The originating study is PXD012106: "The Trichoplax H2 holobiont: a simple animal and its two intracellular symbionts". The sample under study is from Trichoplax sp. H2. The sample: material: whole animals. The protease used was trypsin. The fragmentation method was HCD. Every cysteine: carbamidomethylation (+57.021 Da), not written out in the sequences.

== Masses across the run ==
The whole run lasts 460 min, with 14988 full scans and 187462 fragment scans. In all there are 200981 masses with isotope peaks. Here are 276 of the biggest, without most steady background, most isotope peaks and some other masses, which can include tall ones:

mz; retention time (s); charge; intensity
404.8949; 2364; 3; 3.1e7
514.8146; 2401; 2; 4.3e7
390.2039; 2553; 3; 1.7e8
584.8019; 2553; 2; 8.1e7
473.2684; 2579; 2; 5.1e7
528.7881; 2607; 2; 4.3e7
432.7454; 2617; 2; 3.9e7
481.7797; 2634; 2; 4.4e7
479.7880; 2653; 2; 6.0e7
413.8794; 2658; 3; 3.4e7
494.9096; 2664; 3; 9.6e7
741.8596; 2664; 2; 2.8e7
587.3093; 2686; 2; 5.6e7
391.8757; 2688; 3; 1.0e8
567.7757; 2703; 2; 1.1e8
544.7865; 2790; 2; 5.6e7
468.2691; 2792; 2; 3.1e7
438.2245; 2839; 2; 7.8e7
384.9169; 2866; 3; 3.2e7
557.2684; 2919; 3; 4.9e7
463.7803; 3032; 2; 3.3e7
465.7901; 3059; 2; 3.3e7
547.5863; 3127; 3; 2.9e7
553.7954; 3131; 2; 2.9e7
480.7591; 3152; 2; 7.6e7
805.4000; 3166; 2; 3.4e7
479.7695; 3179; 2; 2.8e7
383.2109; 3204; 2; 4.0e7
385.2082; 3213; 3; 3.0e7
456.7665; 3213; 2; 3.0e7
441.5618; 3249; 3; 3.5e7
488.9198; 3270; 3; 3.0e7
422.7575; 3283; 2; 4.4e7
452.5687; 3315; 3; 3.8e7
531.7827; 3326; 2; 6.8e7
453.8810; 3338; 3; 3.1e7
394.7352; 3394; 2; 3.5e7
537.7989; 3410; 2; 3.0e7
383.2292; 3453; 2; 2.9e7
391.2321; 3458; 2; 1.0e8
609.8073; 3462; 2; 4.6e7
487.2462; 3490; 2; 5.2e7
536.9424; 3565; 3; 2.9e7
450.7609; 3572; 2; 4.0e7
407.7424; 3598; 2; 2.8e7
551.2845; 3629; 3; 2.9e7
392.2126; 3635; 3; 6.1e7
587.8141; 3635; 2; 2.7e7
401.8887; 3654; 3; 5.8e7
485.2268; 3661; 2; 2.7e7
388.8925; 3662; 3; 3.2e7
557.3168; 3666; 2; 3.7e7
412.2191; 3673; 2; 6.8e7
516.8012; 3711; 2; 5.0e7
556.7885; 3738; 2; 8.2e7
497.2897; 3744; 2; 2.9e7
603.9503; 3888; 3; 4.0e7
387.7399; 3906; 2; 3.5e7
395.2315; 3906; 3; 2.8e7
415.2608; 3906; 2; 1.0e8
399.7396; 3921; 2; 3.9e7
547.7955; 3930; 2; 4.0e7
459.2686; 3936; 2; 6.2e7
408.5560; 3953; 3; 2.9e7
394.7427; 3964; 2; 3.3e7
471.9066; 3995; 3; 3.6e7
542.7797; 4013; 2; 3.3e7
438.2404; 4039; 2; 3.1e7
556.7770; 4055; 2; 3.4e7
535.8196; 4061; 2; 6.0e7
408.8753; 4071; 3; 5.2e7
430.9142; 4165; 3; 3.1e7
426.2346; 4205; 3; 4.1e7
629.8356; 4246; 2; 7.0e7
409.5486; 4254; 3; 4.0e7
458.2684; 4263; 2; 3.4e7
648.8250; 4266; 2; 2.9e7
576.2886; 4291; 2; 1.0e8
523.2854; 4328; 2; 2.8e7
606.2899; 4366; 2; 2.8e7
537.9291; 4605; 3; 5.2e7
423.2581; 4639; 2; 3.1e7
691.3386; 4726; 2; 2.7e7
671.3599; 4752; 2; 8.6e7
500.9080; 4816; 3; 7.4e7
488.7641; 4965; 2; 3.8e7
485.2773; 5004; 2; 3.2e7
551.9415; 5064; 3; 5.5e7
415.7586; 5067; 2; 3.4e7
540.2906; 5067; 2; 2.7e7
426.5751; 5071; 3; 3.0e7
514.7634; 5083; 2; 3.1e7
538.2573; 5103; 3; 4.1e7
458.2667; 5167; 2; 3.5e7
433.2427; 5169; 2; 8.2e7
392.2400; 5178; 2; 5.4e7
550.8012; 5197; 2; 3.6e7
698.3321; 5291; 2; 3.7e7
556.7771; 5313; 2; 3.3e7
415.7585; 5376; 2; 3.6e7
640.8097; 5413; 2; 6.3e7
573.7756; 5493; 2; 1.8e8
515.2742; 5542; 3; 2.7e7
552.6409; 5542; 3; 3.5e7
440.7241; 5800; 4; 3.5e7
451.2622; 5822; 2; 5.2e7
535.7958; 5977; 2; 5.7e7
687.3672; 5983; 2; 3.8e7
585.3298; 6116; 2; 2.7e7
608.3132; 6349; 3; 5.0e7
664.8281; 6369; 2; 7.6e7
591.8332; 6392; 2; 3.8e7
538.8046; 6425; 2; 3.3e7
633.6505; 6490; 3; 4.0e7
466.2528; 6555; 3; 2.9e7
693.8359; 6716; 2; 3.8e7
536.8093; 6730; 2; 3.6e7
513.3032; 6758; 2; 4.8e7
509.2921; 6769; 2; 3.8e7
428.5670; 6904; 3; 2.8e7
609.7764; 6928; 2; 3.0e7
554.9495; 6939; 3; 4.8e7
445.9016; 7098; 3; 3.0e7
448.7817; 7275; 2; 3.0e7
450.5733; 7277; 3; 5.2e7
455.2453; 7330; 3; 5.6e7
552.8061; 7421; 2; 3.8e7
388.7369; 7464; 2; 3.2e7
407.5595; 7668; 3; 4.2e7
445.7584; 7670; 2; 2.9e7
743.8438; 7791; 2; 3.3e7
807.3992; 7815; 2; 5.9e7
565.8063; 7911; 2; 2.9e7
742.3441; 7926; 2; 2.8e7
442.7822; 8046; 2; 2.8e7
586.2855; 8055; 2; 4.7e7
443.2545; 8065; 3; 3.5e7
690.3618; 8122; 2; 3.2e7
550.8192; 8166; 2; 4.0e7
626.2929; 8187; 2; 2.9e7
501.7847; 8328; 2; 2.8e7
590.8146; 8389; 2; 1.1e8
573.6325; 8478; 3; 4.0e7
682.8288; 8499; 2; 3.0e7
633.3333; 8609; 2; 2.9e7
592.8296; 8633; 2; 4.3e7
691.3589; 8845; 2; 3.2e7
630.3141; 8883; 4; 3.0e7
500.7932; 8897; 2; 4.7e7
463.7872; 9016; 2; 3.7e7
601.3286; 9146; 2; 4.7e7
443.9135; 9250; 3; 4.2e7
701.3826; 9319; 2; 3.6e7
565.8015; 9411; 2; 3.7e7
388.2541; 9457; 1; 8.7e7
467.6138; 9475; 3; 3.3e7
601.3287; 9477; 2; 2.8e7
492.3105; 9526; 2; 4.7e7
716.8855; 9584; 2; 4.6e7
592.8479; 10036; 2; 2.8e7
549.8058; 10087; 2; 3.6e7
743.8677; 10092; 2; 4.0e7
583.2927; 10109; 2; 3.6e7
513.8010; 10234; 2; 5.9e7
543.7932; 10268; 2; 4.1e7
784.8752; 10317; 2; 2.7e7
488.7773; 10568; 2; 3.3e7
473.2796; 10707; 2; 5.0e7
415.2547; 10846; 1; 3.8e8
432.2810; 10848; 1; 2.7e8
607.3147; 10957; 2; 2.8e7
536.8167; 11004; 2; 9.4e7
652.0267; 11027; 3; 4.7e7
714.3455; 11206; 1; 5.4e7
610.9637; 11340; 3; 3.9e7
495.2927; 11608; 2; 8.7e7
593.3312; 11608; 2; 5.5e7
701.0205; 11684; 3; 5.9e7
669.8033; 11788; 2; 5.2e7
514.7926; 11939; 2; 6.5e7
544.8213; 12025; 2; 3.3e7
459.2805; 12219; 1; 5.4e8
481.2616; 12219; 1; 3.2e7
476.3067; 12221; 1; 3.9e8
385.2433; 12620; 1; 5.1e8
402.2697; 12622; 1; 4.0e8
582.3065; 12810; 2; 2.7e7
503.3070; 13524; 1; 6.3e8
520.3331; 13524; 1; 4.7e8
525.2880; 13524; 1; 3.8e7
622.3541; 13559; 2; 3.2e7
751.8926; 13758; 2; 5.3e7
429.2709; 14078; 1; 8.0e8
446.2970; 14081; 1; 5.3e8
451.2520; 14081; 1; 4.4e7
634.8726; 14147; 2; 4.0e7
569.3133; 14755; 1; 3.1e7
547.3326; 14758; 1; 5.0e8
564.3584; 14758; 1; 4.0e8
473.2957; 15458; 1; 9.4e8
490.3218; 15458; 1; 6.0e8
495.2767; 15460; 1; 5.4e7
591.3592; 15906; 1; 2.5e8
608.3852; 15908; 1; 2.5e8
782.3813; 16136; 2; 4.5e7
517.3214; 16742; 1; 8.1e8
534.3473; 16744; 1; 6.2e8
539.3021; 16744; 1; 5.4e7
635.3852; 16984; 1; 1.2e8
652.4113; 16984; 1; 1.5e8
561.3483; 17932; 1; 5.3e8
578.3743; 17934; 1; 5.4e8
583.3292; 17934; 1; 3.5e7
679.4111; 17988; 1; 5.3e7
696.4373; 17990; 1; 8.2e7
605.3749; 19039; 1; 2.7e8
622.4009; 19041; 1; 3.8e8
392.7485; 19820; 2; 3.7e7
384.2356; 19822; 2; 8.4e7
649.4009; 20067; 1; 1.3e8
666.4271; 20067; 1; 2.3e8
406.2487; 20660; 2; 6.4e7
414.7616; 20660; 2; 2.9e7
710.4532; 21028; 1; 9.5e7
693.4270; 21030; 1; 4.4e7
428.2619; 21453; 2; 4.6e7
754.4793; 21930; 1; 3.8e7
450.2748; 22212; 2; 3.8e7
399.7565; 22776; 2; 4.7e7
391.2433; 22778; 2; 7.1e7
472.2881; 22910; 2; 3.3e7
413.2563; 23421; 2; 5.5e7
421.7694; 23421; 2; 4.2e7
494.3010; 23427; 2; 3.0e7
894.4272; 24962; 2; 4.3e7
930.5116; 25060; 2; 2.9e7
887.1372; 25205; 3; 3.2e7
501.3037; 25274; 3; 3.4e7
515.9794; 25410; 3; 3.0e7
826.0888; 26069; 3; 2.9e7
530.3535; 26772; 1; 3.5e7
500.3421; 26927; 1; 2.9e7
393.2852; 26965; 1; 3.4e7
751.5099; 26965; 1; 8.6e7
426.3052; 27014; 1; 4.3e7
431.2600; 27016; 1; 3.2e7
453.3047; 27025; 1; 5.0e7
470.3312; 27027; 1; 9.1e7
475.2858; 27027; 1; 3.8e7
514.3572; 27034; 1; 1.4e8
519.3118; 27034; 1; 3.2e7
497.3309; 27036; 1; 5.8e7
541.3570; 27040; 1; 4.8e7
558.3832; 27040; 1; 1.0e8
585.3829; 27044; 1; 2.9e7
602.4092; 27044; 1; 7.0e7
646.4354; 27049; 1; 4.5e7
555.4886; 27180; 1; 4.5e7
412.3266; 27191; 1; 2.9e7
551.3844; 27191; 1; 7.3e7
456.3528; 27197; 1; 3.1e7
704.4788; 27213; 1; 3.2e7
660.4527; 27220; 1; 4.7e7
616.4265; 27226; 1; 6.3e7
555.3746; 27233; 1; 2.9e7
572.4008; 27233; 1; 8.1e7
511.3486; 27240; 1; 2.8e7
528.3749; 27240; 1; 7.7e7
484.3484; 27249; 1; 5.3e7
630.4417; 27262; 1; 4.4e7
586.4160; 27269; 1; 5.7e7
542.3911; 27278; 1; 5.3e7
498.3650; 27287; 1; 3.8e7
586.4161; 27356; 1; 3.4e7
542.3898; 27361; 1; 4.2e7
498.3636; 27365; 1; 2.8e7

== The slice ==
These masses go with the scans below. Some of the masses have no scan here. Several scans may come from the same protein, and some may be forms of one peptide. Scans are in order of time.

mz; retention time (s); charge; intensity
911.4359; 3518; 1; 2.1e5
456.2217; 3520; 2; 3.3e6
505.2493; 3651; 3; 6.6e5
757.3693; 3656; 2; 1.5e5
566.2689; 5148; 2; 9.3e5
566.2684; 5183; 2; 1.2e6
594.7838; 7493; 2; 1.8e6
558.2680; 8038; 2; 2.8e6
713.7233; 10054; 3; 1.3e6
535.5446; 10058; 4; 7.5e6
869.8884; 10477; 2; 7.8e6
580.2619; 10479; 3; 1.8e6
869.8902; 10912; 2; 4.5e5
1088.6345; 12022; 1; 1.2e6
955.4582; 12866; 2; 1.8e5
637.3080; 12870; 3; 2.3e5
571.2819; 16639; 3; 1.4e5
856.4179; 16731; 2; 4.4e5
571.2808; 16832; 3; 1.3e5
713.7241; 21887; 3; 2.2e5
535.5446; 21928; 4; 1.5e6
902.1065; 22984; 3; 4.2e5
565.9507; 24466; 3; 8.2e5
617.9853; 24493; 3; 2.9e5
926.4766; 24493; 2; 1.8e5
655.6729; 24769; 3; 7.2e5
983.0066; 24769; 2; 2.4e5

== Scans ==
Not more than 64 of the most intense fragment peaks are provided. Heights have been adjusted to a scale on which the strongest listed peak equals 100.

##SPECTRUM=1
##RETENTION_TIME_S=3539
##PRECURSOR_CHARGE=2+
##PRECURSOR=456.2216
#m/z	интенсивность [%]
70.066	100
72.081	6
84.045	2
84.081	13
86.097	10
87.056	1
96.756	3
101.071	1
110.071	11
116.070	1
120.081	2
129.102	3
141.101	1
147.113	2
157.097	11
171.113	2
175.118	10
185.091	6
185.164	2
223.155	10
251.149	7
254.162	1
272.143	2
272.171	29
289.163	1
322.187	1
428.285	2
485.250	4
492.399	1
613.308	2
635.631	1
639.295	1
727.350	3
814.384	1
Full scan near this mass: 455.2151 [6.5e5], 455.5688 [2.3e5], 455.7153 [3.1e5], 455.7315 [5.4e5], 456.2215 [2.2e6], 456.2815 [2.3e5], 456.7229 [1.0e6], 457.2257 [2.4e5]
Annotation:
ion	m/z
y1 +R	175.118
y2 +F	322.187
y3 +Y	485.250
y4 +Q	613.308
y5 +N	727.350
y6 +S	814.384
b2 +PS	185.091
a2	157.097
imm(P)	70.066
imm(Q-NH3)	84.045
imm(N)	87.056
imm(Q)	101.071
imm(F)	120.081
Call: PSNQYFR
Conf.: high, 95%
From: Aminopeptidase (TRIADDRAFT_63531, B3RHX6, Trichoplax adhaerens)

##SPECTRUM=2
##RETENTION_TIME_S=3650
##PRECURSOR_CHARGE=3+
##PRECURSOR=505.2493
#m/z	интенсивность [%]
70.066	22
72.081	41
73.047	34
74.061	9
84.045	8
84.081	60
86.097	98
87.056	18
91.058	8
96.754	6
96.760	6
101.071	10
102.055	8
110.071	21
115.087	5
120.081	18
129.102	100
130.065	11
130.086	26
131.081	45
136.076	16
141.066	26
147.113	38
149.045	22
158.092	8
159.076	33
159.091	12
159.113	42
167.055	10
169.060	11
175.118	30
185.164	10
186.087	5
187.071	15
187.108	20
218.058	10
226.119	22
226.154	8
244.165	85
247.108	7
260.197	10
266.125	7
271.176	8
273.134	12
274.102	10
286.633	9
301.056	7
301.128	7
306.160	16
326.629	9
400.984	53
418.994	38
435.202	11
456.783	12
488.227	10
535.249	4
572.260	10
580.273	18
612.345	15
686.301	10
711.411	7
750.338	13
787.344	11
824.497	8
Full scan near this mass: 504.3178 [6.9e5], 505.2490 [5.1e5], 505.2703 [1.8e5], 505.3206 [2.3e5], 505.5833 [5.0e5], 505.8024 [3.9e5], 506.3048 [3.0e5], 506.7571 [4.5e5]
Annotation:
ion	m/z
y1 +R	175.118
y2 +M	306.160
y3 +E	435.202
y4 +H	572.260
y4 2+	286.633
y5 +N	686.301
y6 +T	787.344
b2 +AN	186.087
y8-NH3 2+	535.249
b2-NH3	169.060
a2	158.092
imm(T)	74.061
imm(E-H2O)	84.045
imm(K-NH3)	84.081
imm(L/I)	86.097
imm(N)	87.056
imm(E)	102.055
imm(H)	110.071
imm(W)	159.091
Call: ANKNWLTNHEMR
Conf.: very high, 99%
From: Aminopeptidase (TRIADDRAFT_63531, B3RHX6, Trichoplax adhaerens)

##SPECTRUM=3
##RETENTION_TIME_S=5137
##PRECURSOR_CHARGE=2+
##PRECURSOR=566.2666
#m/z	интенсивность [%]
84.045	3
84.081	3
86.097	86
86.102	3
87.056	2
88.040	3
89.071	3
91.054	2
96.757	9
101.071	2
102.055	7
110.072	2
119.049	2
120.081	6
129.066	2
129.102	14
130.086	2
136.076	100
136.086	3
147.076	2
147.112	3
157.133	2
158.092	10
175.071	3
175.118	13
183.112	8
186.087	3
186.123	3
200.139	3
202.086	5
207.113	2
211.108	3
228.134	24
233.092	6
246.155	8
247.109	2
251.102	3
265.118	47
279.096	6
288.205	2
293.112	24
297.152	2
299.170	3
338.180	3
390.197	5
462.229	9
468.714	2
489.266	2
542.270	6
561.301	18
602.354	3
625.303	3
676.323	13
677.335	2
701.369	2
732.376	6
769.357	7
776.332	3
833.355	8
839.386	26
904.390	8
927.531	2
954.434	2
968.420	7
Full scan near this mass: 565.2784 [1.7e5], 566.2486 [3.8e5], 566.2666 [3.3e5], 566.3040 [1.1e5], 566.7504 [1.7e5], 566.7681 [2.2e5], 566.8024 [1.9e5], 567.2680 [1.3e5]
Annotation:
ion	m/z
y1 +R	175.118
y2 +Y	338.180
y4 +GF	542.270
y6 +SM(+15.99)	776.332
y7 +G	833.355
y8 +A	904.390
b2 +IN	228.134
b3 +A	299.170
y1-NH3	158.092
y5-CH4SO	625.303
y7-CH4SO	769.357
y9-CH4SO	954.434
b2-NH3	211.108
a2	200.139
int(AG-CO)	101.071
int(AG)	129.066
int(NA)	186.087
imm(L/I)	86.097
imm(N)	87.056
imm(F)	120.081
imm(Y)	136.076
Call: INAGSM(+15.99)GFYR
Conf.: very high, 99%
From: Aminopeptidase (TRIADDRAFT_63531, B3RHX6, Trichoplax adhaerens)
Apparently also in the isolation window: YEYDVSEAR (2+, m/z 566.25): y2 246.155, b2 293.112, y4 462.229, y6 676.323, y7 839.386, y8 968.420

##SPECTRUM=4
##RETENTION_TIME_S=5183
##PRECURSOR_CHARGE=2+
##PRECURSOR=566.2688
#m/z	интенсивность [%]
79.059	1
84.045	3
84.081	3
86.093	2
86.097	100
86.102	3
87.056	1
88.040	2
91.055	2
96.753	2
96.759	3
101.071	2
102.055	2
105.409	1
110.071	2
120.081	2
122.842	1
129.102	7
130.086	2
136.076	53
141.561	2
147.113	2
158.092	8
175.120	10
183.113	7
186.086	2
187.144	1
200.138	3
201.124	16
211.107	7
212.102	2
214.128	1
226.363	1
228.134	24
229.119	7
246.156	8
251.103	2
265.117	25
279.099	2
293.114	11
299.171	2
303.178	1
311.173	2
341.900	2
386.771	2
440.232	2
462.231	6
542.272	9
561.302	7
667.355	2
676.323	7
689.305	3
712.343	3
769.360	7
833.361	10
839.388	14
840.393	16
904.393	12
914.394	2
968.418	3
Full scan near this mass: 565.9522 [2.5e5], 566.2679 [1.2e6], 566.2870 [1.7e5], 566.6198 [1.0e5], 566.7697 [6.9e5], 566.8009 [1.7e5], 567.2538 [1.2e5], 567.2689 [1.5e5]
Same precursor as scan 3. The peaks in common include that scan's b2, b3, y1, y4, y7 and y8.
Annotation:
ion	m/z
y1 +R	175.120
y4 +GFY	542.272
y5 +M(+15.99)	689.305
y7 +GS	833.361
y8 +A	904.393
b2 +IN	228.134
b3 +A	299.171
y1-NH3	158.092
y6-CH4SO	712.343
y7-CH4SO	769.360
b2-NH3	211.107
a2	200.138
int(NA)	186.086
imm(L/I)	86.097
imm(N)	87.056
imm(F)	120.081
imm(Y)	136.076
Call: INAGSM(+15.99)GFYR
Conf.: high, 95%
From: Aminopeptidase (TRIADDRAFT_63531, B3RHX6, Trichoplax adhaerens)

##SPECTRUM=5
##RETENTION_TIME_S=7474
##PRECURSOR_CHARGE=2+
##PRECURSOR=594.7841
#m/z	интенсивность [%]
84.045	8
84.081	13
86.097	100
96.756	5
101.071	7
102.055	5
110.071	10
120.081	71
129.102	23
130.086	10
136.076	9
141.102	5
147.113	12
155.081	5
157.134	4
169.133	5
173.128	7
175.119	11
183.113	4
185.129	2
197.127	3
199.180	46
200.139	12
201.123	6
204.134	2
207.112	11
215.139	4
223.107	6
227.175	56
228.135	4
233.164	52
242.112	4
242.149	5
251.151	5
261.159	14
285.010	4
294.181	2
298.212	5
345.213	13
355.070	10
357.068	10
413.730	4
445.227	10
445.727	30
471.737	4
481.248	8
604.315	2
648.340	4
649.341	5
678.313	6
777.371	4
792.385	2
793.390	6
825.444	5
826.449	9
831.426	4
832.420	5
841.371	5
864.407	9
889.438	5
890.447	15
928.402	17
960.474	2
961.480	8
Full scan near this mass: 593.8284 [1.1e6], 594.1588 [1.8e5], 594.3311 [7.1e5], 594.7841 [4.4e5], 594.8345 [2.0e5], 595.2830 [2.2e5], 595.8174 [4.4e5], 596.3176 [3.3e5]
Annotation:
ion	m/z
y1 +K	147.113
y3 +PT	345.213
y6 +AM(+15.99)D	678.313
y7 +Y	841.371
y8 +S	928.402
b2 +FL	261.159
y1-H2O	129.102
y1-NH3	130.086
y7-CH4SO	777.371
y8-CH4SO	864.407
a2	233.164
int(LS-CO)	173.128
int(LS-H2O)	183.113
int(LS)	201.123
imm(K-NH3)	84.081
imm(L/I)	86.097
imm(F)	120.081
imm(Y)	136.076
Call: FLSYAM(+15.99)DPTK
Conf.: very high, 99%
From: Aminopeptidase (TRIADDRAFT_63531, B3RHX6, Trichoplax adhaerens)
Apparently also in the isolation window: ILAPGSPM(+15.99)ISGK (2+, m/z 593.83): y2 204.134, b2 227.175, b3 298.212, y6 648.340, y8 792.385, y9 889.438

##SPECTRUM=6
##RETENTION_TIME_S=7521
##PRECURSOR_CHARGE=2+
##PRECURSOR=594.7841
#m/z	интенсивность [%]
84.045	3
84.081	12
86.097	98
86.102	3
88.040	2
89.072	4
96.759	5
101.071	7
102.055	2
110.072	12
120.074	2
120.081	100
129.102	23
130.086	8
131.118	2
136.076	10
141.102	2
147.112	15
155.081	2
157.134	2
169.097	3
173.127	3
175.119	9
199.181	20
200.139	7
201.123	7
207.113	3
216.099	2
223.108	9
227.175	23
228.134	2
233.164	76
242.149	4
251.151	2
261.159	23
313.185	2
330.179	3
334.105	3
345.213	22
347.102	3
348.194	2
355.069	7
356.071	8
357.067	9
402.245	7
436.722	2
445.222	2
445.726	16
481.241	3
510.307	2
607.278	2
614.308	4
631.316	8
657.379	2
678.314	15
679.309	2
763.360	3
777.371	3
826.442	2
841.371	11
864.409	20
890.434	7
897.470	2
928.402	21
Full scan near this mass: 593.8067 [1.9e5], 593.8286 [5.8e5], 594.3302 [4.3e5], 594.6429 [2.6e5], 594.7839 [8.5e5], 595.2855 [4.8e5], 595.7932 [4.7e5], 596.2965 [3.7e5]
The same precursor as scan 5. Recurring here: that scan's b2, y1, y3, y6, y7 and y8.
Annotation:
ion	m/z
y1 +K	147.112
y3 +PT	345.213
y5 +M(+15.99)D	607.278
y6 +A	678.314
y7 +Y	841.371
y8 +S	928.402
b2 +FL	261.159
b3 +S	348.194
y1-H2O	129.102
y1-NH3	130.086
y8-CH4SO	864.409
b3-H2O	330.179
a2	233.164
int(LS-CO)	173.127
int(LS)	201.123
int(AM(+15.99)D)	334.105
imm(K-NH3)	84.081
imm(L/I)	86.097
imm(D)	88.040
imm(F)	120.081
imm(Y)	136.076
Call: FLSYAM(+15.99)DPTK
Conf.: very high, 99%
From: Aminopeptidase (TRIADDRAFT_63531, B3RHX6, Trichoplax adhaerens)

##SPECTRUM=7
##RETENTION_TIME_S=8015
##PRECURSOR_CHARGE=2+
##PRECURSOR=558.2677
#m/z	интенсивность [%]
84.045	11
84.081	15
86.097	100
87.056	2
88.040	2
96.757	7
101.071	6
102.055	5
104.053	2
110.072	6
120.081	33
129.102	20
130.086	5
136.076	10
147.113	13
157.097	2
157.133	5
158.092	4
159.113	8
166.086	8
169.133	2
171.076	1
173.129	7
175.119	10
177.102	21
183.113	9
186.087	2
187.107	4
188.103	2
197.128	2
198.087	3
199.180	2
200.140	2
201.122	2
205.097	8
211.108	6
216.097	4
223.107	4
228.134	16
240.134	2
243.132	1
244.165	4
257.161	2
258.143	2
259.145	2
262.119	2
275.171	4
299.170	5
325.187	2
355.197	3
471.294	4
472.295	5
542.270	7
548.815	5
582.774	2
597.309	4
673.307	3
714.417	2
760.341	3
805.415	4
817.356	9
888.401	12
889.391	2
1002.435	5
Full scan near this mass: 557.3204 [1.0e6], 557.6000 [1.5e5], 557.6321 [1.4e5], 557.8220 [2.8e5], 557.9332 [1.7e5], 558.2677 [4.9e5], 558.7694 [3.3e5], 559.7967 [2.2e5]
Against scan 3, the neutral mass is about 16.00 Da lighter. Recurring here: scan 3's b2, b3, y1 and y4. Moved by the same mass: scan 3's y6 to 760.341, y7 to 817.356, y8 to 888.401.
Annotation:
ion	m/z
y1 +R	175.119
y4 +GFY	542.270
y5 +M	673.307
y6 +S	760.341
y7 +G	817.356
y8 +A	888.401
y9 +N	1002.435
b2 +IN	228.134
b3 +A	299.170
y1-NH3	158.092
b2-NH3	211.108
a2	200.140
int(GF-CO)	177.102
int(NA)	186.087
int(AGS-H2O)	198.087
int(GF)	205.097
int(AGS)	216.097
imm(L/I)	86.097
imm(N)	87.056
imm(M)	104.053
imm(F)	120.081
imm(Y)	136.076
Call: INAGSMGFYR
Conf.: very high, 99%
From: Aminopeptidase (TRIADDRAFT_63531, B3RHX6, Trichoplax adhaerens)

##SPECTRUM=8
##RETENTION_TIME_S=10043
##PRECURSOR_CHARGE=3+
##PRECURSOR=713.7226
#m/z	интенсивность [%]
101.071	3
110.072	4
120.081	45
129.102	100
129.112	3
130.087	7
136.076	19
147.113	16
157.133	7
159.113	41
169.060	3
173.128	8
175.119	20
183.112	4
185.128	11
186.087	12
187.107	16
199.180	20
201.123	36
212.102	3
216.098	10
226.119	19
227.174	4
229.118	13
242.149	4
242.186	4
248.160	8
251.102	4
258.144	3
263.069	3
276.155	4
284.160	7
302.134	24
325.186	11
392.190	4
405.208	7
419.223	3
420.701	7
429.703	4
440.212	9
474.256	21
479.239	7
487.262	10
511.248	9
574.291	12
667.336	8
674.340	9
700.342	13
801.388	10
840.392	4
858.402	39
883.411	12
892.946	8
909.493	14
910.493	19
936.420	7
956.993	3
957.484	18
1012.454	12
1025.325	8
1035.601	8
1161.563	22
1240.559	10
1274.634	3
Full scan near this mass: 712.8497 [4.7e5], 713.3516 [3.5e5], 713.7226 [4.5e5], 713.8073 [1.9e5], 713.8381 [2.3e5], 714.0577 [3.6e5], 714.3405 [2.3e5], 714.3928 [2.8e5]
Annotation:
ion	m/z
y1 +R	175.119
y3 +TE	405.208
y6 +GTH	700.342
y7 +T	801.388
y8 +G	858.402
y8 2+	429.703
y9 +V	957.484
y9 2+	479.239
y11 +GF	1161.563
y12 +I	1274.634
y17 2+	892.946
y18 2+ +K	956.993
b2 +IL	227.174
b10	1035.601
y7-H2O 2+	392.190
y8-H2O	840.392
y8-H2O 2+	420.701
b18-H2O 2+	909.493
a2	199.180
int(GTG)	216.098
int(AIG)	242.149
int(VGT)	258.144
int(PQV)	325.186
int(PQVD)	440.212
int(PQVDA)	511.248
imm(Q)	101.071
imm(H)	110.072
imm(F)	120.081
imm(R)	129.112
Call: ILKPQVDAIGFVGTGTHTER
Conf.: very high, 99%
From: Aminopeptidase (TRIADDRAFT_63531, B3RHX6, Trichoplax adhaerens)

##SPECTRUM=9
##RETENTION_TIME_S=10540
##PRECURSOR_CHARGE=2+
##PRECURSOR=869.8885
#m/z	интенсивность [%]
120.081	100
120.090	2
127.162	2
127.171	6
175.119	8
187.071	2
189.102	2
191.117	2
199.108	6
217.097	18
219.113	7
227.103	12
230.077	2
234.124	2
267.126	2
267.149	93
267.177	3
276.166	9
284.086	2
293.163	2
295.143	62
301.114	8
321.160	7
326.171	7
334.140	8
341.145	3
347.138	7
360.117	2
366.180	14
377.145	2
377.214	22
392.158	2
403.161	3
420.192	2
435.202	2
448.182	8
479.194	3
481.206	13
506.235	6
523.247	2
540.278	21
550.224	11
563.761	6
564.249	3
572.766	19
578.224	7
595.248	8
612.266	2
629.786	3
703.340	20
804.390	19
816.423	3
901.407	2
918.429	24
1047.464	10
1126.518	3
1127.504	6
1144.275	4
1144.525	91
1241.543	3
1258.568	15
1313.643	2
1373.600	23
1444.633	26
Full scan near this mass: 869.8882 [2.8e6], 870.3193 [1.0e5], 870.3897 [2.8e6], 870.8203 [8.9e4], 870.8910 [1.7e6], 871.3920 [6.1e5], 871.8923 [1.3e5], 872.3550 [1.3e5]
Annotation:
ion	m/z
y1 +R	175.119
y2 +T	276.166
y3 +T	377.214
y4 +Y	540.278
y5 +Y	703.340
y6 +T	804.390
y7 +N	918.429
y8 +E	1047.464
y9 +P	1144.525
y9 2+	572.766
y10 +N	1258.568
y10 2+	629.786
y11 +D	1373.600
y12 +A	1444.633
b2 +FF	295.143
b3 +A	366.180
b4 +D	481.206
b5 +N	595.248
y4-NH3	523.247
y7-NH3	901.407
y9-H2O	1126.518
y9-NH3	1127.504
y9-H2O 2+	563.761
y9-NH3 2+	564.249
y10-NH3	1241.543
b5-NH3	578.224
a2	267.149
int(AD)	187.071
int(FA-CO)	191.117
int(PE-CO)	199.108
int(FA)	219.113
int(PE)	227.103
int(DN)	230.077
int(ADN)	301.114
int(FAD)	334.140
int(NPE)	341.145
int(FADN)	448.182
imm(F)	120.081
Call: FFADNPENTYYTTR
Conf.: very high, 99%
From: Aminopeptidase (TRIADDRAFT_63531, B3RHX6, Trichoplax adhaerens)

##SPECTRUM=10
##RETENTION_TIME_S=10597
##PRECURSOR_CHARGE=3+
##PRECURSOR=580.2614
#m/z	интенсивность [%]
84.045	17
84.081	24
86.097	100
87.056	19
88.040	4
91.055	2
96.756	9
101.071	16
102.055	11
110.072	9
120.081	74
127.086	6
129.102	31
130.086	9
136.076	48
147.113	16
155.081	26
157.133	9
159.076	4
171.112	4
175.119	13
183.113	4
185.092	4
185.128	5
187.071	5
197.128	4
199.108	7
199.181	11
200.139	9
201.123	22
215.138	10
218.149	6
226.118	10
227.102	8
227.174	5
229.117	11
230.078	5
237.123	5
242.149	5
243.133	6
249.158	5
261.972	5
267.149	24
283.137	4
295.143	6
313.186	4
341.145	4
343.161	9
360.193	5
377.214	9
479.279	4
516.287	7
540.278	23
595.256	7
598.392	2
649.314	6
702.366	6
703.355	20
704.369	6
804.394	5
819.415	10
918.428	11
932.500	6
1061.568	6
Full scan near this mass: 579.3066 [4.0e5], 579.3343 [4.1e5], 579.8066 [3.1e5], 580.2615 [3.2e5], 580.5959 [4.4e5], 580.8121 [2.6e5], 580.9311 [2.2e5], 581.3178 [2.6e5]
Same neutral mass as scan 9, at another charge. Recurring here: scan 9's b2, b5, y1, y3, y4, y6 and y7.
Annotation:
ion	m/z
y1 +R	175.119
y3 +TT	377.214
y4 +Y	540.278
y6 +TY	804.394
y7 +N	918.428
b2 +FF	295.143
b5 +ADN	595.256
y3-NH3	360.193
a2	267.149
int(NPE)	341.145
imm(E-H2O)	84.045
imm(N)	87.056
imm(D)	88.040
imm(E)	102.055
imm(F)	120.081
imm(Y)	136.076
Call: FFADNPENTYYTTR
Conf.: very high, 99%
From: Aminopeptidase (TRIADDRAFT_63531, B3RHX6, Trichoplax adhaerens)

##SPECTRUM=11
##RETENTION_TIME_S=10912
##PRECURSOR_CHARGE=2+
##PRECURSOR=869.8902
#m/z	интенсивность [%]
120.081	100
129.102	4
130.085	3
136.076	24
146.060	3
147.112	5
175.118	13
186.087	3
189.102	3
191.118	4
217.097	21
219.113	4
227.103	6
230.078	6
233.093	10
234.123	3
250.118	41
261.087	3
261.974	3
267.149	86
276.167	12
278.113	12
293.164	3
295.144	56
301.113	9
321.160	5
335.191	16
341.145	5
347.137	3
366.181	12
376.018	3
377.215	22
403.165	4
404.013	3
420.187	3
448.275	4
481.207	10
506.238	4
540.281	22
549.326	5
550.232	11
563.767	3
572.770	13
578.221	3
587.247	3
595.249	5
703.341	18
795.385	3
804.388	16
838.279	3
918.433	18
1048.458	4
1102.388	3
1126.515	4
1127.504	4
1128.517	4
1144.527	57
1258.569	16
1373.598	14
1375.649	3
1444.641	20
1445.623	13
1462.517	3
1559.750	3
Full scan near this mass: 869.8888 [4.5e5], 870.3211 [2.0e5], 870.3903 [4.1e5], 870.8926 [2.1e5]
The same precursor as scan 9, but 6 min later. Shared peaks include scan 9's y5, y6, y7, y9, y9 2+, y10, y11 and y12.
Annotation:
ion	m/z
y1 +R	175.118
y2 +T	276.167
y3 +T	377.215
y4 +Y	540.281
y5 +Y	703.341
y6 +T	804.388
y7 +N	918.433
y9 +PE	1144.527
y9 2+	572.770
y10 +N	1258.569
y11 +D	1373.598
y12 +A	1444.641
b2 +FF	295.144
b3 +A	366.181
b4 +D	481.207
b5 +N	595.249
y9-H2O	1126.515
y9-NH3	1127.504
y9-H2O 2+	563.767
b5-NH3	578.221
a2	267.149
int(FA-CO)	191.118
int(FA)	219.113
int(PE)	227.103
int(DN)	230.078
int(ADN)	301.113
int(NPE)	341.145
imm(F)	120.081
imm(Y)	136.076
y9-NH3 13C	1128.517
Call: FFADNPENTYYTTR
Conf.: very high, 99%
From: Aminopeptidase (TRIADDRAFT_63531, B3RHX6, Trichoplax adhaerens)

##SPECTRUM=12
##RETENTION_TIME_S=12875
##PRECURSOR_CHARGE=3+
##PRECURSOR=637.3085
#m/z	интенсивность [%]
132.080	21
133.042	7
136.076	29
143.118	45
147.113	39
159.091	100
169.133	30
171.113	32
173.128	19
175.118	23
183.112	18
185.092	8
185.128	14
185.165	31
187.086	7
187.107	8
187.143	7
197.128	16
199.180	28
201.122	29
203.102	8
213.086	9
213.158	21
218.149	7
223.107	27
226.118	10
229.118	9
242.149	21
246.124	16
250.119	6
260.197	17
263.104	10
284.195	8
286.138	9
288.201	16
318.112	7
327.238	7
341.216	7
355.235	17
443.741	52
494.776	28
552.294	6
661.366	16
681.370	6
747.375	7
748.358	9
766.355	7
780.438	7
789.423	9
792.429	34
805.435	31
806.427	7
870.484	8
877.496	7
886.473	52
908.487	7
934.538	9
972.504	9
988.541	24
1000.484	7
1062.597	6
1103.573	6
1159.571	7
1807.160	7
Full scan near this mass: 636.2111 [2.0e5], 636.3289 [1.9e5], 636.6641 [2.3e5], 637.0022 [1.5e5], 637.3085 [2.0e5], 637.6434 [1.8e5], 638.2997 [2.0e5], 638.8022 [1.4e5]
Annotation:
ion	m/z
y1 +K	147.113
y2 +I	260.197
y5 +NTW	661.366
y6 +Q	789.423
y7 +P	886.473
y7 2+	443.741
y9 +SW	1159.571
imm(W)	159.091
Call: TSQSM(+15.99)TVSWPQNTWIK
Conf.: high, 90%
From: Aminopeptidase (TRIADDRAFT_63531, B3RHX6, Trichoplax adhaerens)

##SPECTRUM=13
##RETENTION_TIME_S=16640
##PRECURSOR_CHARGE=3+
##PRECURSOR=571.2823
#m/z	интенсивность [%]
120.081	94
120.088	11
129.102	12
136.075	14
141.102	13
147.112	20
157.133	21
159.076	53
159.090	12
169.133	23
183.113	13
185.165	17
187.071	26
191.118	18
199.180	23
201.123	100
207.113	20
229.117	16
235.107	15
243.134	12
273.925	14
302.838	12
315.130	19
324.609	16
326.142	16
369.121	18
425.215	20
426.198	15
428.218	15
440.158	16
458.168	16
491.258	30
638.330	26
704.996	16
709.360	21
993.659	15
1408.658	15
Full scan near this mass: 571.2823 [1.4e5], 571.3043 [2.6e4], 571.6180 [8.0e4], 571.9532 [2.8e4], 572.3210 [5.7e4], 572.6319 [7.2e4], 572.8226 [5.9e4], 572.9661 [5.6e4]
Annotation:
ion	m/z
y5	491.258
y6 +F	638.330
y7 +A	709.360
b2 +DA	187.071
b4 +AG	315.130
b5 +L	428.218
a2	159.076
imm(F)	120.081
Call: DAAGLILDSM(+15.99)AFASTGR
Conf.: high, 90%
From: Aminopeptidase (TRIADDRAFT_63531, B3RHX6, Trichoplax adhaerens)

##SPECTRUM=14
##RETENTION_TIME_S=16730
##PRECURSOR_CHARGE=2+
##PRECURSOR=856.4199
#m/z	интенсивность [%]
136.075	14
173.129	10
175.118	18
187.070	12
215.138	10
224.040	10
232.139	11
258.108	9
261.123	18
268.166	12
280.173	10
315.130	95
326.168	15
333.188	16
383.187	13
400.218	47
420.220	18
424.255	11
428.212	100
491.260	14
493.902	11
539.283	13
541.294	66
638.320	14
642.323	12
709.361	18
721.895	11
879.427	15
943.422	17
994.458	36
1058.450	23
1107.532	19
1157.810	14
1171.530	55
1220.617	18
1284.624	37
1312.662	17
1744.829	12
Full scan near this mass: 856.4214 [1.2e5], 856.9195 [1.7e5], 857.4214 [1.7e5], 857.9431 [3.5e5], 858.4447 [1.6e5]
Same neutral mass as scan 13, at another charge. Recurring here: that scan's b2, b4, b5, y5, y6 and y7.
Annotation:
ion	m/z
y1 +R	175.118
y2 +G	232.139
y3 +T	333.188
y4 +S	420.220
y5 +A	491.260
y6 +F	638.320
y7 +A	709.361
y9 +SM(+15.99)	943.422
y10 +D	1058.450
y11 +L	1171.530
y12 +I	1284.624
b2 +DA	187.070
b3 +A	258.108
b4 +G	315.130
b5 +L	428.212
b6 +I	541.294
y9-CH4SO	879.427
y10-CH4SO	994.458
y11-CH4SO	1107.532
y12-CH4SO	1220.617
a5	400.218
Call: DAAGLILDSM(+15.99)AFASTGR
Conf.: very high, 99%
From: Aminopeptidase (TRIADDRAFT_63531, B3RHX6, Trichoplax adhaerens)

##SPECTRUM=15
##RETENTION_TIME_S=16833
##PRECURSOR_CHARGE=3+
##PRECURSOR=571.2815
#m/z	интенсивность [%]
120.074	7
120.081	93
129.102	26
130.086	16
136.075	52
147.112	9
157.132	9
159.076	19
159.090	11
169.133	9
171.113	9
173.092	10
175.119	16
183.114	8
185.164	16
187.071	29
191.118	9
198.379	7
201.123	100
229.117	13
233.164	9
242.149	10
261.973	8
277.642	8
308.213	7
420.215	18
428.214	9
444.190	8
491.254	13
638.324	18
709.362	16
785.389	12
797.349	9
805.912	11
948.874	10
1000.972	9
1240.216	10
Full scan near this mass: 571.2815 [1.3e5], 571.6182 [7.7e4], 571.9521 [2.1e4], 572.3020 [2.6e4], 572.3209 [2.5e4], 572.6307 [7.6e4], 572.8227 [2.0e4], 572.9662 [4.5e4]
Same precursor as scan 13, but 3 min later. Recurring here: that scan's b2, b5, y5, y6 and y7.
Annotation:
ion	m/z
y1 +R	175.119
y4 +STG	420.215
y5 +A	491.254
y6 +F	638.324
y7 +A	709.362
b2 +DA	187.071
b5 +AGL	428.214
a2	159.076
int(AGL)	242.149
imm(F)	120.081
Call: DAAGLILDSM(+15.99)AFASTGR
Conf.: high, 90%
From: Aminopeptidase (TRIADDRAFT_63531, B3RHX6, Trichoplax adhaerens)

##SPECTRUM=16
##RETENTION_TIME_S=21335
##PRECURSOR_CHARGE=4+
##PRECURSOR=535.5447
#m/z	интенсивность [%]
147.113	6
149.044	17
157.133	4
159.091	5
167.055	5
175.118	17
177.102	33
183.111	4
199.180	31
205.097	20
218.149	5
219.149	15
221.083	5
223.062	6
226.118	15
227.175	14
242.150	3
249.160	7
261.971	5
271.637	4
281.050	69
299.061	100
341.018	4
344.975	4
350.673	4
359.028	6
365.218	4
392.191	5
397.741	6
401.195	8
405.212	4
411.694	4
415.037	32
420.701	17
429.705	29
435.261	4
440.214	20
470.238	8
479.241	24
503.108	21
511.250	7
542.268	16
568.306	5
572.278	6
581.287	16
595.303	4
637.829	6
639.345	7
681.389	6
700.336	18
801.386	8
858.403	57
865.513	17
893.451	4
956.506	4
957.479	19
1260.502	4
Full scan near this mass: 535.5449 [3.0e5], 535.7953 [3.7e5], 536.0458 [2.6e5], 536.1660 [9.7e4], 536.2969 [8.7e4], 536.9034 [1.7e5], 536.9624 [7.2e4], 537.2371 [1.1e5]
Same neutral mass as scan 8, in a different charge state, but 188 min later. Shared peaks include that scan's y1, y3, y6, y7, y8, y8 2+, y9 and y9 2+.
Annotation:
ion	m/z
y1 +R	175.118
y3 +TE	405.212
y4 +H	542.268
y4 2+	271.637
y6 +GT	700.336
y6 2+	350.673
y7 +T	801.386
y7 2+	401.195
y8 +G	858.403
y8 2+	429.705
y9 +V	957.479
y9 2+	479.241
y11 2+ +GF	581.287
y12 2+ +I	637.829
b2 +IL	227.175
b7 2+	397.741
b8 +A	865.513
y7-H2O 2+	392.191
y8-H2O 2+	420.701
y9-H2O 2+	470.238
y11-H2O 2+	572.278
b4-NH3 2+	218.149
a2	199.180
int(GF-CO)	177.102
int(GF)	205.097
int(PQ)	226.118
int(AIG)	242.150
int(PQVD)	440.214
int(PQVDA)	511.250
Call: ILKPQVDAIGFVGTGTHTER
Conf.: very high, 99%
From: Aminopeptidase (TRIADDRAFT_63531, B3RHX6, Trichoplax adhaerens)

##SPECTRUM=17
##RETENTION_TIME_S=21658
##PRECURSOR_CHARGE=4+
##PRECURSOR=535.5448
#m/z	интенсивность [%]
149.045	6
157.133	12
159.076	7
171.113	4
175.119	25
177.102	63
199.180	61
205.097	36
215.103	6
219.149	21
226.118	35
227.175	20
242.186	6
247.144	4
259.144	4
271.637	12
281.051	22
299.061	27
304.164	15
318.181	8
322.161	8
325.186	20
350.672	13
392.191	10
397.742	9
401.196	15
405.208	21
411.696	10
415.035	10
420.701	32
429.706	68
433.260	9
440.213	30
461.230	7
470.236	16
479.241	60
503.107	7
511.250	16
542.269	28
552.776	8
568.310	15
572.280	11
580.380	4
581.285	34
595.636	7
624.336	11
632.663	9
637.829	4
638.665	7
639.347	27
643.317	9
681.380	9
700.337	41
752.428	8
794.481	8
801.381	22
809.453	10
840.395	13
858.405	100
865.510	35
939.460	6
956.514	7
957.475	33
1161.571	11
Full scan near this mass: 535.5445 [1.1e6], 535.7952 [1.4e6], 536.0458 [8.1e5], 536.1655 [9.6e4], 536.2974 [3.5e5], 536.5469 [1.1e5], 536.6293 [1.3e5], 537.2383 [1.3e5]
Same precursor as scan 16, but 5 min later. Recurring here: scan 16's y7, y7 2+, y8, y8 2+, y9, y9 2+, y11 2+ and y12 2+.
Annotation:
ion	m/z
y1 +R	175.119
y2 +E	304.164
y3 +T	405.208
y4 +H	542.269
y4 2+	271.637
y5 +T	643.317
y5 2+	322.161
y6 +G	700.337
y6 2+	350.672
y7 +T	801.381
y7 2+	401.196
y8 +G	858.405
y8 2+	429.706
y9 +V	957.475
y9 2+	479.241
y10 2+ +F	552.776
y11 +G	1161.571
y11 2+	581.285
y12 2+ +I	637.829
y17 3+	595.636
b2 +IL	227.175
b5 +KPQ	580.380
b7 +VD	794.481
b7 2+	397.742
b8 +A	865.510
b8 2+	433.260
y7-H2O 2+	392.191
y8-H2O	840.395
y8-H2O 2+	420.701
y9-H2O	939.460
y9-H2O 2+	470.236
y11-H2O 2+	572.280
a2	199.180
int(GT)	159.076
int(IG)	171.113
int(GF-CO)	177.102
int(GF)	205.097
int(VD)	215.103
int(FV-CO)	219.149
int(PQ)	226.118
int(LK)	242.186
int(FV)	247.144
int(IGF)	318.181
int(PQV)	325.186
int(PQVD)	440.213
int(PQVDA)	511.250
int(PQVDAI)	624.336
Call: ILKPQVDAIGFVGTGTHTER
Conf.: very high, 99%
From: Aminopeptidase (TRIADDRAFT_63531, B3RHX6, Trichoplax adhaerens)

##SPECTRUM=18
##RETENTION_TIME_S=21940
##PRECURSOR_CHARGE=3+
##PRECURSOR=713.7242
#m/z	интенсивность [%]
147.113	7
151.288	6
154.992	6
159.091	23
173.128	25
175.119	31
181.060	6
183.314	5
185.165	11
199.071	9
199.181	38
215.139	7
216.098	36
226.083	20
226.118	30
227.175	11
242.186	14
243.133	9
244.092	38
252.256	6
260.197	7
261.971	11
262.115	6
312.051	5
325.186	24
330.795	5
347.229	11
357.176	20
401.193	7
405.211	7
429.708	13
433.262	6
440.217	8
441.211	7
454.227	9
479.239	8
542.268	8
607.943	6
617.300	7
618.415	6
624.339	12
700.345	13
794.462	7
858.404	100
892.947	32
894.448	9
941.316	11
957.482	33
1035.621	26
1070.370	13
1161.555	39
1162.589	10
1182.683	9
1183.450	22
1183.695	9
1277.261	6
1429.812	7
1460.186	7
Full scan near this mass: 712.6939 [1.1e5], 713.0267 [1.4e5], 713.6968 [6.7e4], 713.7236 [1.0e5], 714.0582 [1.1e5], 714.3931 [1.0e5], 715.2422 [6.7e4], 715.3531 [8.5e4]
Same neutral mass as scan 17, in a different charge state, but 5 min later. Recurring here: scan 17's y4, y6, y7 2+, y8, y8 2+, y9, y9 2+ and y11.
Annotation:
ion	m/z
y1 +R	175.119
y3 +TE	405.211
y4 +H	542.268
y6 +GT	700.345
y7 2+ +T	401.193
y8 +G	858.404
y8 2+	429.708
y9 +V	957.482
y9 2+	479.239
y11 +GF	1161.555
y17 2+	892.947
b2 +IL	227.175
b7	794.462
b8 2+ +A	433.262
b10 +IG	1035.621
b11 +F	1182.683
a2	199.181
int(GTG)	216.098
int(PQ)	226.118
int(LK)	242.186
int(PQV)	325.186
int(DAIG)	357.176
int(PQVD)	440.217
int(PQVDAI)	624.339
b11 13C	1183.695
Call: ILKPQVDAIGFVGTGTHTER
Conf.: very high, 99%
From: Aminopeptidase (TRIADDRAFT_63531, B3RHX6, Trichoplax adhaerens)

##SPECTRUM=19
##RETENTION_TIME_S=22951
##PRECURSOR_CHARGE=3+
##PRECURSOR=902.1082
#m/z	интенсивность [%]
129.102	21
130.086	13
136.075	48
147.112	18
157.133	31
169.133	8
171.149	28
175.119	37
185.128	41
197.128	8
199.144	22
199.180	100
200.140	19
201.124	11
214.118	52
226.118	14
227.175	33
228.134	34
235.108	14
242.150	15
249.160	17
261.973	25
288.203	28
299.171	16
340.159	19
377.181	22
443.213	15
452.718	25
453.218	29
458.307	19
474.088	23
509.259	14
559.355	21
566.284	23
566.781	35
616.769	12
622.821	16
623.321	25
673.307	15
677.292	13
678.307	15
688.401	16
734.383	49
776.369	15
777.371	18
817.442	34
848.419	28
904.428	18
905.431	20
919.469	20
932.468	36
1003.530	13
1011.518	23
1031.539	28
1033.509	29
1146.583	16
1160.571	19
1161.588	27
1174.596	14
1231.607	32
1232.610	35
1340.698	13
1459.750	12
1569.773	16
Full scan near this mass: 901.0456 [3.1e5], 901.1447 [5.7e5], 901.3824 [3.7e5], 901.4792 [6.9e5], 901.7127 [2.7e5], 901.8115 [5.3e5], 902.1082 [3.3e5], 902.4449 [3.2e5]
Annotation:
ion	m/z
y1 +K	147.112
y6	734.383
y7 +N	848.419
y8 +A	919.469
y9 +N	1033.509
y10 +L	1146.583
b2 +VN	214.118
b3 +Y	377.181
y1-H2O	129.102
y1-NH3	130.086
imm(Y)	136.075
Call: VNYPQSNWDQLAAALNANPNQFTK
Conf.: high, 90%
From: Aminopeptidase (TRIADDRAFT_63531, B3RHX6, Trichoplax adhaerens)

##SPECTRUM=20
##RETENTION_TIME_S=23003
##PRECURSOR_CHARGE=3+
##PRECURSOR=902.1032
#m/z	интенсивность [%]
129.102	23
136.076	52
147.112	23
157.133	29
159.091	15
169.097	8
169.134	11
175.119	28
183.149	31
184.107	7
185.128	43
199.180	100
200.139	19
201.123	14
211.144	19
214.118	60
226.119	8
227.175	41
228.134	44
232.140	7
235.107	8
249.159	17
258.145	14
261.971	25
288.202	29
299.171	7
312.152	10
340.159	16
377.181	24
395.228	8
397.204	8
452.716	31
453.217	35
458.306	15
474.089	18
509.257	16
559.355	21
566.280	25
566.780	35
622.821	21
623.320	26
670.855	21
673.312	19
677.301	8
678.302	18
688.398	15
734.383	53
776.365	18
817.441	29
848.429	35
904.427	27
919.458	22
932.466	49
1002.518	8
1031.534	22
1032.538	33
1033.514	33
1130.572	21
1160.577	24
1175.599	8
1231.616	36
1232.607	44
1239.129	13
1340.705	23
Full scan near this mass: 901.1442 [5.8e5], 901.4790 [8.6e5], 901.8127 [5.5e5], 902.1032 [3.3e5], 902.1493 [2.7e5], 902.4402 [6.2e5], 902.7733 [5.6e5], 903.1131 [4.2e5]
Same precursor as scan 19. Recurring here: that scan's b2, b3, y1, y6, y7, y8 and y9.
Annotation:
ion	m/z
y1 +K	147.112
y3 +FT	395.228
y6 +PNQ	734.383
y7 +N	848.429
y8 +A	919.458
y9 +N	1033.514
b2 +VN	214.118
b3 +Y	377.181
y1-H2O	129.102
int(ALN)	299.171
int(PNQ)	340.159
imm(Y)	136.076
imm(W)	159.091
Call: VNYPQSNWDQLAAALNANPNQFTK
Conf.: high, 90%
From: Aminopeptidase (TRIADDRAFT_63531, B3RHX6, Trichoplax adhaerens)

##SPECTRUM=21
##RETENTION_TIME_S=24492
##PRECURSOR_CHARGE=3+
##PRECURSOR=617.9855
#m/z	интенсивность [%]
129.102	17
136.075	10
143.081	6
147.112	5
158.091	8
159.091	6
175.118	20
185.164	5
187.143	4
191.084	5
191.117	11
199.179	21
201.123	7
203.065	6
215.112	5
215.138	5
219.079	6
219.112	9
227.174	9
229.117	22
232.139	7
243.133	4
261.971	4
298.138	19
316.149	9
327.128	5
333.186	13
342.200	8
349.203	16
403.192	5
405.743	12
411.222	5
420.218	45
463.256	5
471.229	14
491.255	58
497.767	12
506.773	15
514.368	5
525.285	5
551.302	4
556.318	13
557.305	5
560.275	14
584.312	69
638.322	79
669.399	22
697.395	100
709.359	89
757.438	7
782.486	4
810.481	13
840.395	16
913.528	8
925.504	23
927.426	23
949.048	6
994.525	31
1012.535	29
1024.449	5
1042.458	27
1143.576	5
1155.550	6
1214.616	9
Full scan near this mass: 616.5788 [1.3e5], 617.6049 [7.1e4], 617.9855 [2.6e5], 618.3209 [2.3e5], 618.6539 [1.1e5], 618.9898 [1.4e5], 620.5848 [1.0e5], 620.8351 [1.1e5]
Against scan 14, this peptide measures about 140.11 Da heavier. The peaks in common include that scan's y1, y2, y3, y4, y5, y6 and y7.
Annotation:
ion	m/z
y1 +R	175.118
y2 +G	232.139
y3 +T	333.186
y4 +S	420.218
y5 +A	491.255
y6 +F	638.322
y7 +A	709.359
y8 +M	840.395
y9 +S	927.426
y10 +D	1042.458
y11 +L	1155.550
b5	471.229
b6 +L	584.312
b7 +I	697.395
b7 2+	349.203
b8 +L	810.481
b8 2+	405.743
b9 +D	925.504
b9 2+	463.256
b10 +S	1012.535
b10 2+	506.773
b11 +M	1143.576
b12 +A	1214.616
y1-NH3	158.091
y2-NH3	215.112
y4-NH3	403.192
y10-H2O	1024.449
b10-H2O	994.525
b10-H2O 2+	497.767
a6	556.318
a7	669.399
a8	782.486
int(AA)	143.081
int(SM-CO)	191.084
int(AF-CO)	191.117
int(LI-CO)	199.179
int(LD-CO)	201.123
int(DS)	203.065
int(SM)	219.079
int(AF)	219.112
int(LI)	227.174
int(LD)	229.117
int(LDS-H2O)	298.138
int(LDS)	316.149
int(ILD)	342.200
Call: RDAAGLILDSMAFASTGR
Conf.: very high, 99%
From: Aminopeptidase (TRIADDRAFT_63531, B3RHX6, Trichoplax adhaerens)

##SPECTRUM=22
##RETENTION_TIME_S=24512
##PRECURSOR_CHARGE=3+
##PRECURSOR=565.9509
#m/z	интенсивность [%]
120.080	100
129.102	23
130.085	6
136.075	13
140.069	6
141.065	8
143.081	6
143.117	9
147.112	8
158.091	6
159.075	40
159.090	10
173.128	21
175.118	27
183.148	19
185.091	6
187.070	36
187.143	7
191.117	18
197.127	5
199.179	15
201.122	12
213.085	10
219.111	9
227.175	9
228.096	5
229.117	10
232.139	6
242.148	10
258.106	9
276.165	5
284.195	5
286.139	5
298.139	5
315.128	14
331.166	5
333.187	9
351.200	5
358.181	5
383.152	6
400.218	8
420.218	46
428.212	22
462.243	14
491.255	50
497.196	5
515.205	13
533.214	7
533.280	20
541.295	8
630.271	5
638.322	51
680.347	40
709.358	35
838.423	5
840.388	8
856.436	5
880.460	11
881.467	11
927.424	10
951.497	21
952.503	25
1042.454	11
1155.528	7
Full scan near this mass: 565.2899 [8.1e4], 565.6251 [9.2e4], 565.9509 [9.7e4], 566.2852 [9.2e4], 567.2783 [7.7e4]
Relative to scan 15, this peptide measures about 15.99 Da lighter. The peaks in common include that scan's b2, b5, y1, y4, y5, y6 and y7.
Annotation:
ion	m/z
y1 +R	175.118
y2 +G	232.139
y3 +T	333.187
y4 +S	420.218
y5 +A	491.255
y6 +F	638.322
y7 +A	709.358
y9 +SM	927.424
y10 +D	1042.454
b2 +DA	187.070
b3 +A	258.106
b4 +G	315.128
b5 +L	428.212
b6 +I	541.295
b9 +LDS	856.436
y1-NH3	158.091
b9-H2O	838.423
a2	159.075
a5	400.218
int(AA)	143.081
int(AF-CO)	191.117
int(LI-CO)	199.179
int(LD-CO)	201.122
int(AF)	219.111
int(LI)	227.175
int(LD)	229.117
int(AGL)	242.148
int(GLI)	284.195
imm(F)	120.080
Call: DAAGLILDSMAFASTGR
Conf.: very high, 99%
From: Aminopeptidase (TRIADDRAFT_63531, B3RHX6, Trichoplax adhaerens)

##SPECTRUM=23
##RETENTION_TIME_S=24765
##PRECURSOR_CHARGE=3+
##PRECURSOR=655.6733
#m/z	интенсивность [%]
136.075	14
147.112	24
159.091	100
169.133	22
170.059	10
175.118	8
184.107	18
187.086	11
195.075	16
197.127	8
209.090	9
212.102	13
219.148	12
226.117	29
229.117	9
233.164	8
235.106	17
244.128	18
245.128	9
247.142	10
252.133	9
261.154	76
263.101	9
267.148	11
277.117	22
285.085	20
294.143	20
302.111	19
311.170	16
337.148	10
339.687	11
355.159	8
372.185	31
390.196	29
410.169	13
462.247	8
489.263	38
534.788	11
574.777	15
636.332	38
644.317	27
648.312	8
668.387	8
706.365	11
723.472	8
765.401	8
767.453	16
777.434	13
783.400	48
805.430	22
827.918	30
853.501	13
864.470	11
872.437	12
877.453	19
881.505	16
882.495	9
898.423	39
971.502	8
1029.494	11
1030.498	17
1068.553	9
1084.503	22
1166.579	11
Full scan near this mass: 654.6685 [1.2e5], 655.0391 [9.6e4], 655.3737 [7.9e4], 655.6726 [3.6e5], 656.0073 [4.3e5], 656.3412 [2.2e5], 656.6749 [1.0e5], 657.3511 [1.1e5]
Annotation:
ion	m/z
y1 +K	147.112
y2 +N	261.154
y3 +E	390.196
y4 +V	489.263
y5 +F	636.332
y6 +F	783.400
y7 +D	898.423
y8 +W	1084.503
y13 2+	827.918
y14 2+ +V	877.453
b2 +NP	212.102
b3 +V	311.170
y2-NH3	244.128
y3-H2O	372.185
y3-NH3 2+	187.086
b2-NH3	195.075
b3-NH3	294.143
b7-NH3	765.401
b8-NH3	864.470
a2	184.107
int(PV-CO)	169.133
int(PV)	197.127
int(FV-CO)	219.148
int(VE)	229.117
int(DF-CO)	235.106
int(PF)	245.128
int(FV)	247.142
int(DF)	263.101
int(WD)	302.111
int(DFF)	410.169
int(PVARPF)	668.387
imm(W)	159.091
Call: NPVARPFVWDFFVENK
Conf.: very high, 99%
From: Aminopeptidase (TRIADDRAFT_63531, B3RHX6, Trichoplax adhaerens)

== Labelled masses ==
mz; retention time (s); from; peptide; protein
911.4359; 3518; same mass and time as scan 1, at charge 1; PSNQYFR; Aminopeptidase (B3RHX6)
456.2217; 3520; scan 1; PSNQYFR; Aminopeptidase (B3RHX6)
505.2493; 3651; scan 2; ANKNWLTNHEMR; Aminopeptidase (B3RHX6)
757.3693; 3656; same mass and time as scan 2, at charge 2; ANKNWLTNHEMR; Aminopeptidase (B3RHX6)
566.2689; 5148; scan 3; INAGSM(+15.99)GFYR; Aminopeptidase (B3RHX6)
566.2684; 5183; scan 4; INAGSM(+15.99)GFYR; Aminopeptidase (B3RHX6)
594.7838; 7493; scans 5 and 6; FLSYAM(+15.99)DPTK; Aminopeptidase (B3RHX6)
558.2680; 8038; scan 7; INAGSMGFYR; Aminopeptidase (B3RHX6)
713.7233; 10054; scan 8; ILKPQVDAIGFVGTGTHTER; Aminopeptidase (B3RHX6)
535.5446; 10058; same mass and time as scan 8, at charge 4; ILKPQVDAIGFVGTGTHTER; Aminopeptidase (B3RHX6)
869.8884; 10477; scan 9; FFADNPENTYYTTR; Aminopeptidase (B3RHX6)
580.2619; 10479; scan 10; FFADNPENTYYTTR; Aminopeptidase (B3RHX6)
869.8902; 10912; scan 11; FFADNPENTYYTTR; Aminopeptidase (B3RHX6)
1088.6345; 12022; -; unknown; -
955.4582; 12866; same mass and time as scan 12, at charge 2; TSQSM(+15.99)TVSWPQNTWIK; Aminopeptidase (B3RHX6)
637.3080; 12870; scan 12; TSQSM(+15.99)TVSWPQNTWIK; Aminopeptidase (B3RHX6)
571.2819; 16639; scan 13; DAAGLILDSM(+15.99)AFASTGR; Aminopeptidase (B3RHX6)
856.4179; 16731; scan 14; DAAGLILDSM(+15.99)AFASTGR; Aminopeptidase (B3RHX6)
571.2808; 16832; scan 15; DAAGLILDSM(+15.99)AFASTGR; Aminopeptidase (B3RHX6)
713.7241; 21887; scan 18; ILKPQVDAIGFVGTGTHTER; Aminopeptidase (B3RHX6)
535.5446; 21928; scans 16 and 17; ILKPQVDAIGFVGTGTHTER; Aminopeptidase (B3RHX6)
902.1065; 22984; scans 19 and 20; VNYPQSNWDQLAAALNANPNQFTK; Aminopeptidase (B3RHX6)
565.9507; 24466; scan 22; DAAGLILDSMAFASTGR; Aminopeptidase (B3RHX6)
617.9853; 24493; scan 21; RDAAGLILDSMAFASTGR; Aminopeptidase (B3RHX6)
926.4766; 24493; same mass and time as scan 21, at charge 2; RDAAGLILDSMAFASTGR; Aminopeptidase (B3RHX6)
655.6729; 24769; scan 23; NPVARPFVWDFFVENK; Aminopeptidase (B3RHX6)
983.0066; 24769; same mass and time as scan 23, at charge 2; NPVARPFVWDFFVENK; Aminopeptidase (B3RHX6)

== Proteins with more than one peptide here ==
- Scans 1, 2, 3, 4, 5, 6, 7, 8, 9, 10, 11, 12, 13, 14, 15, 16, 17, 18, 19, 20, 21, 22 and 23: 11 peptides of Aminopeptidase (TRIADDRAFT_63531, B3RHX6, Trichoplax adhaerens). These scans cover residues 641-708, 748-754, 760-779, 873-882, 898-913, 946-959 and 970-981 of its 991 residues.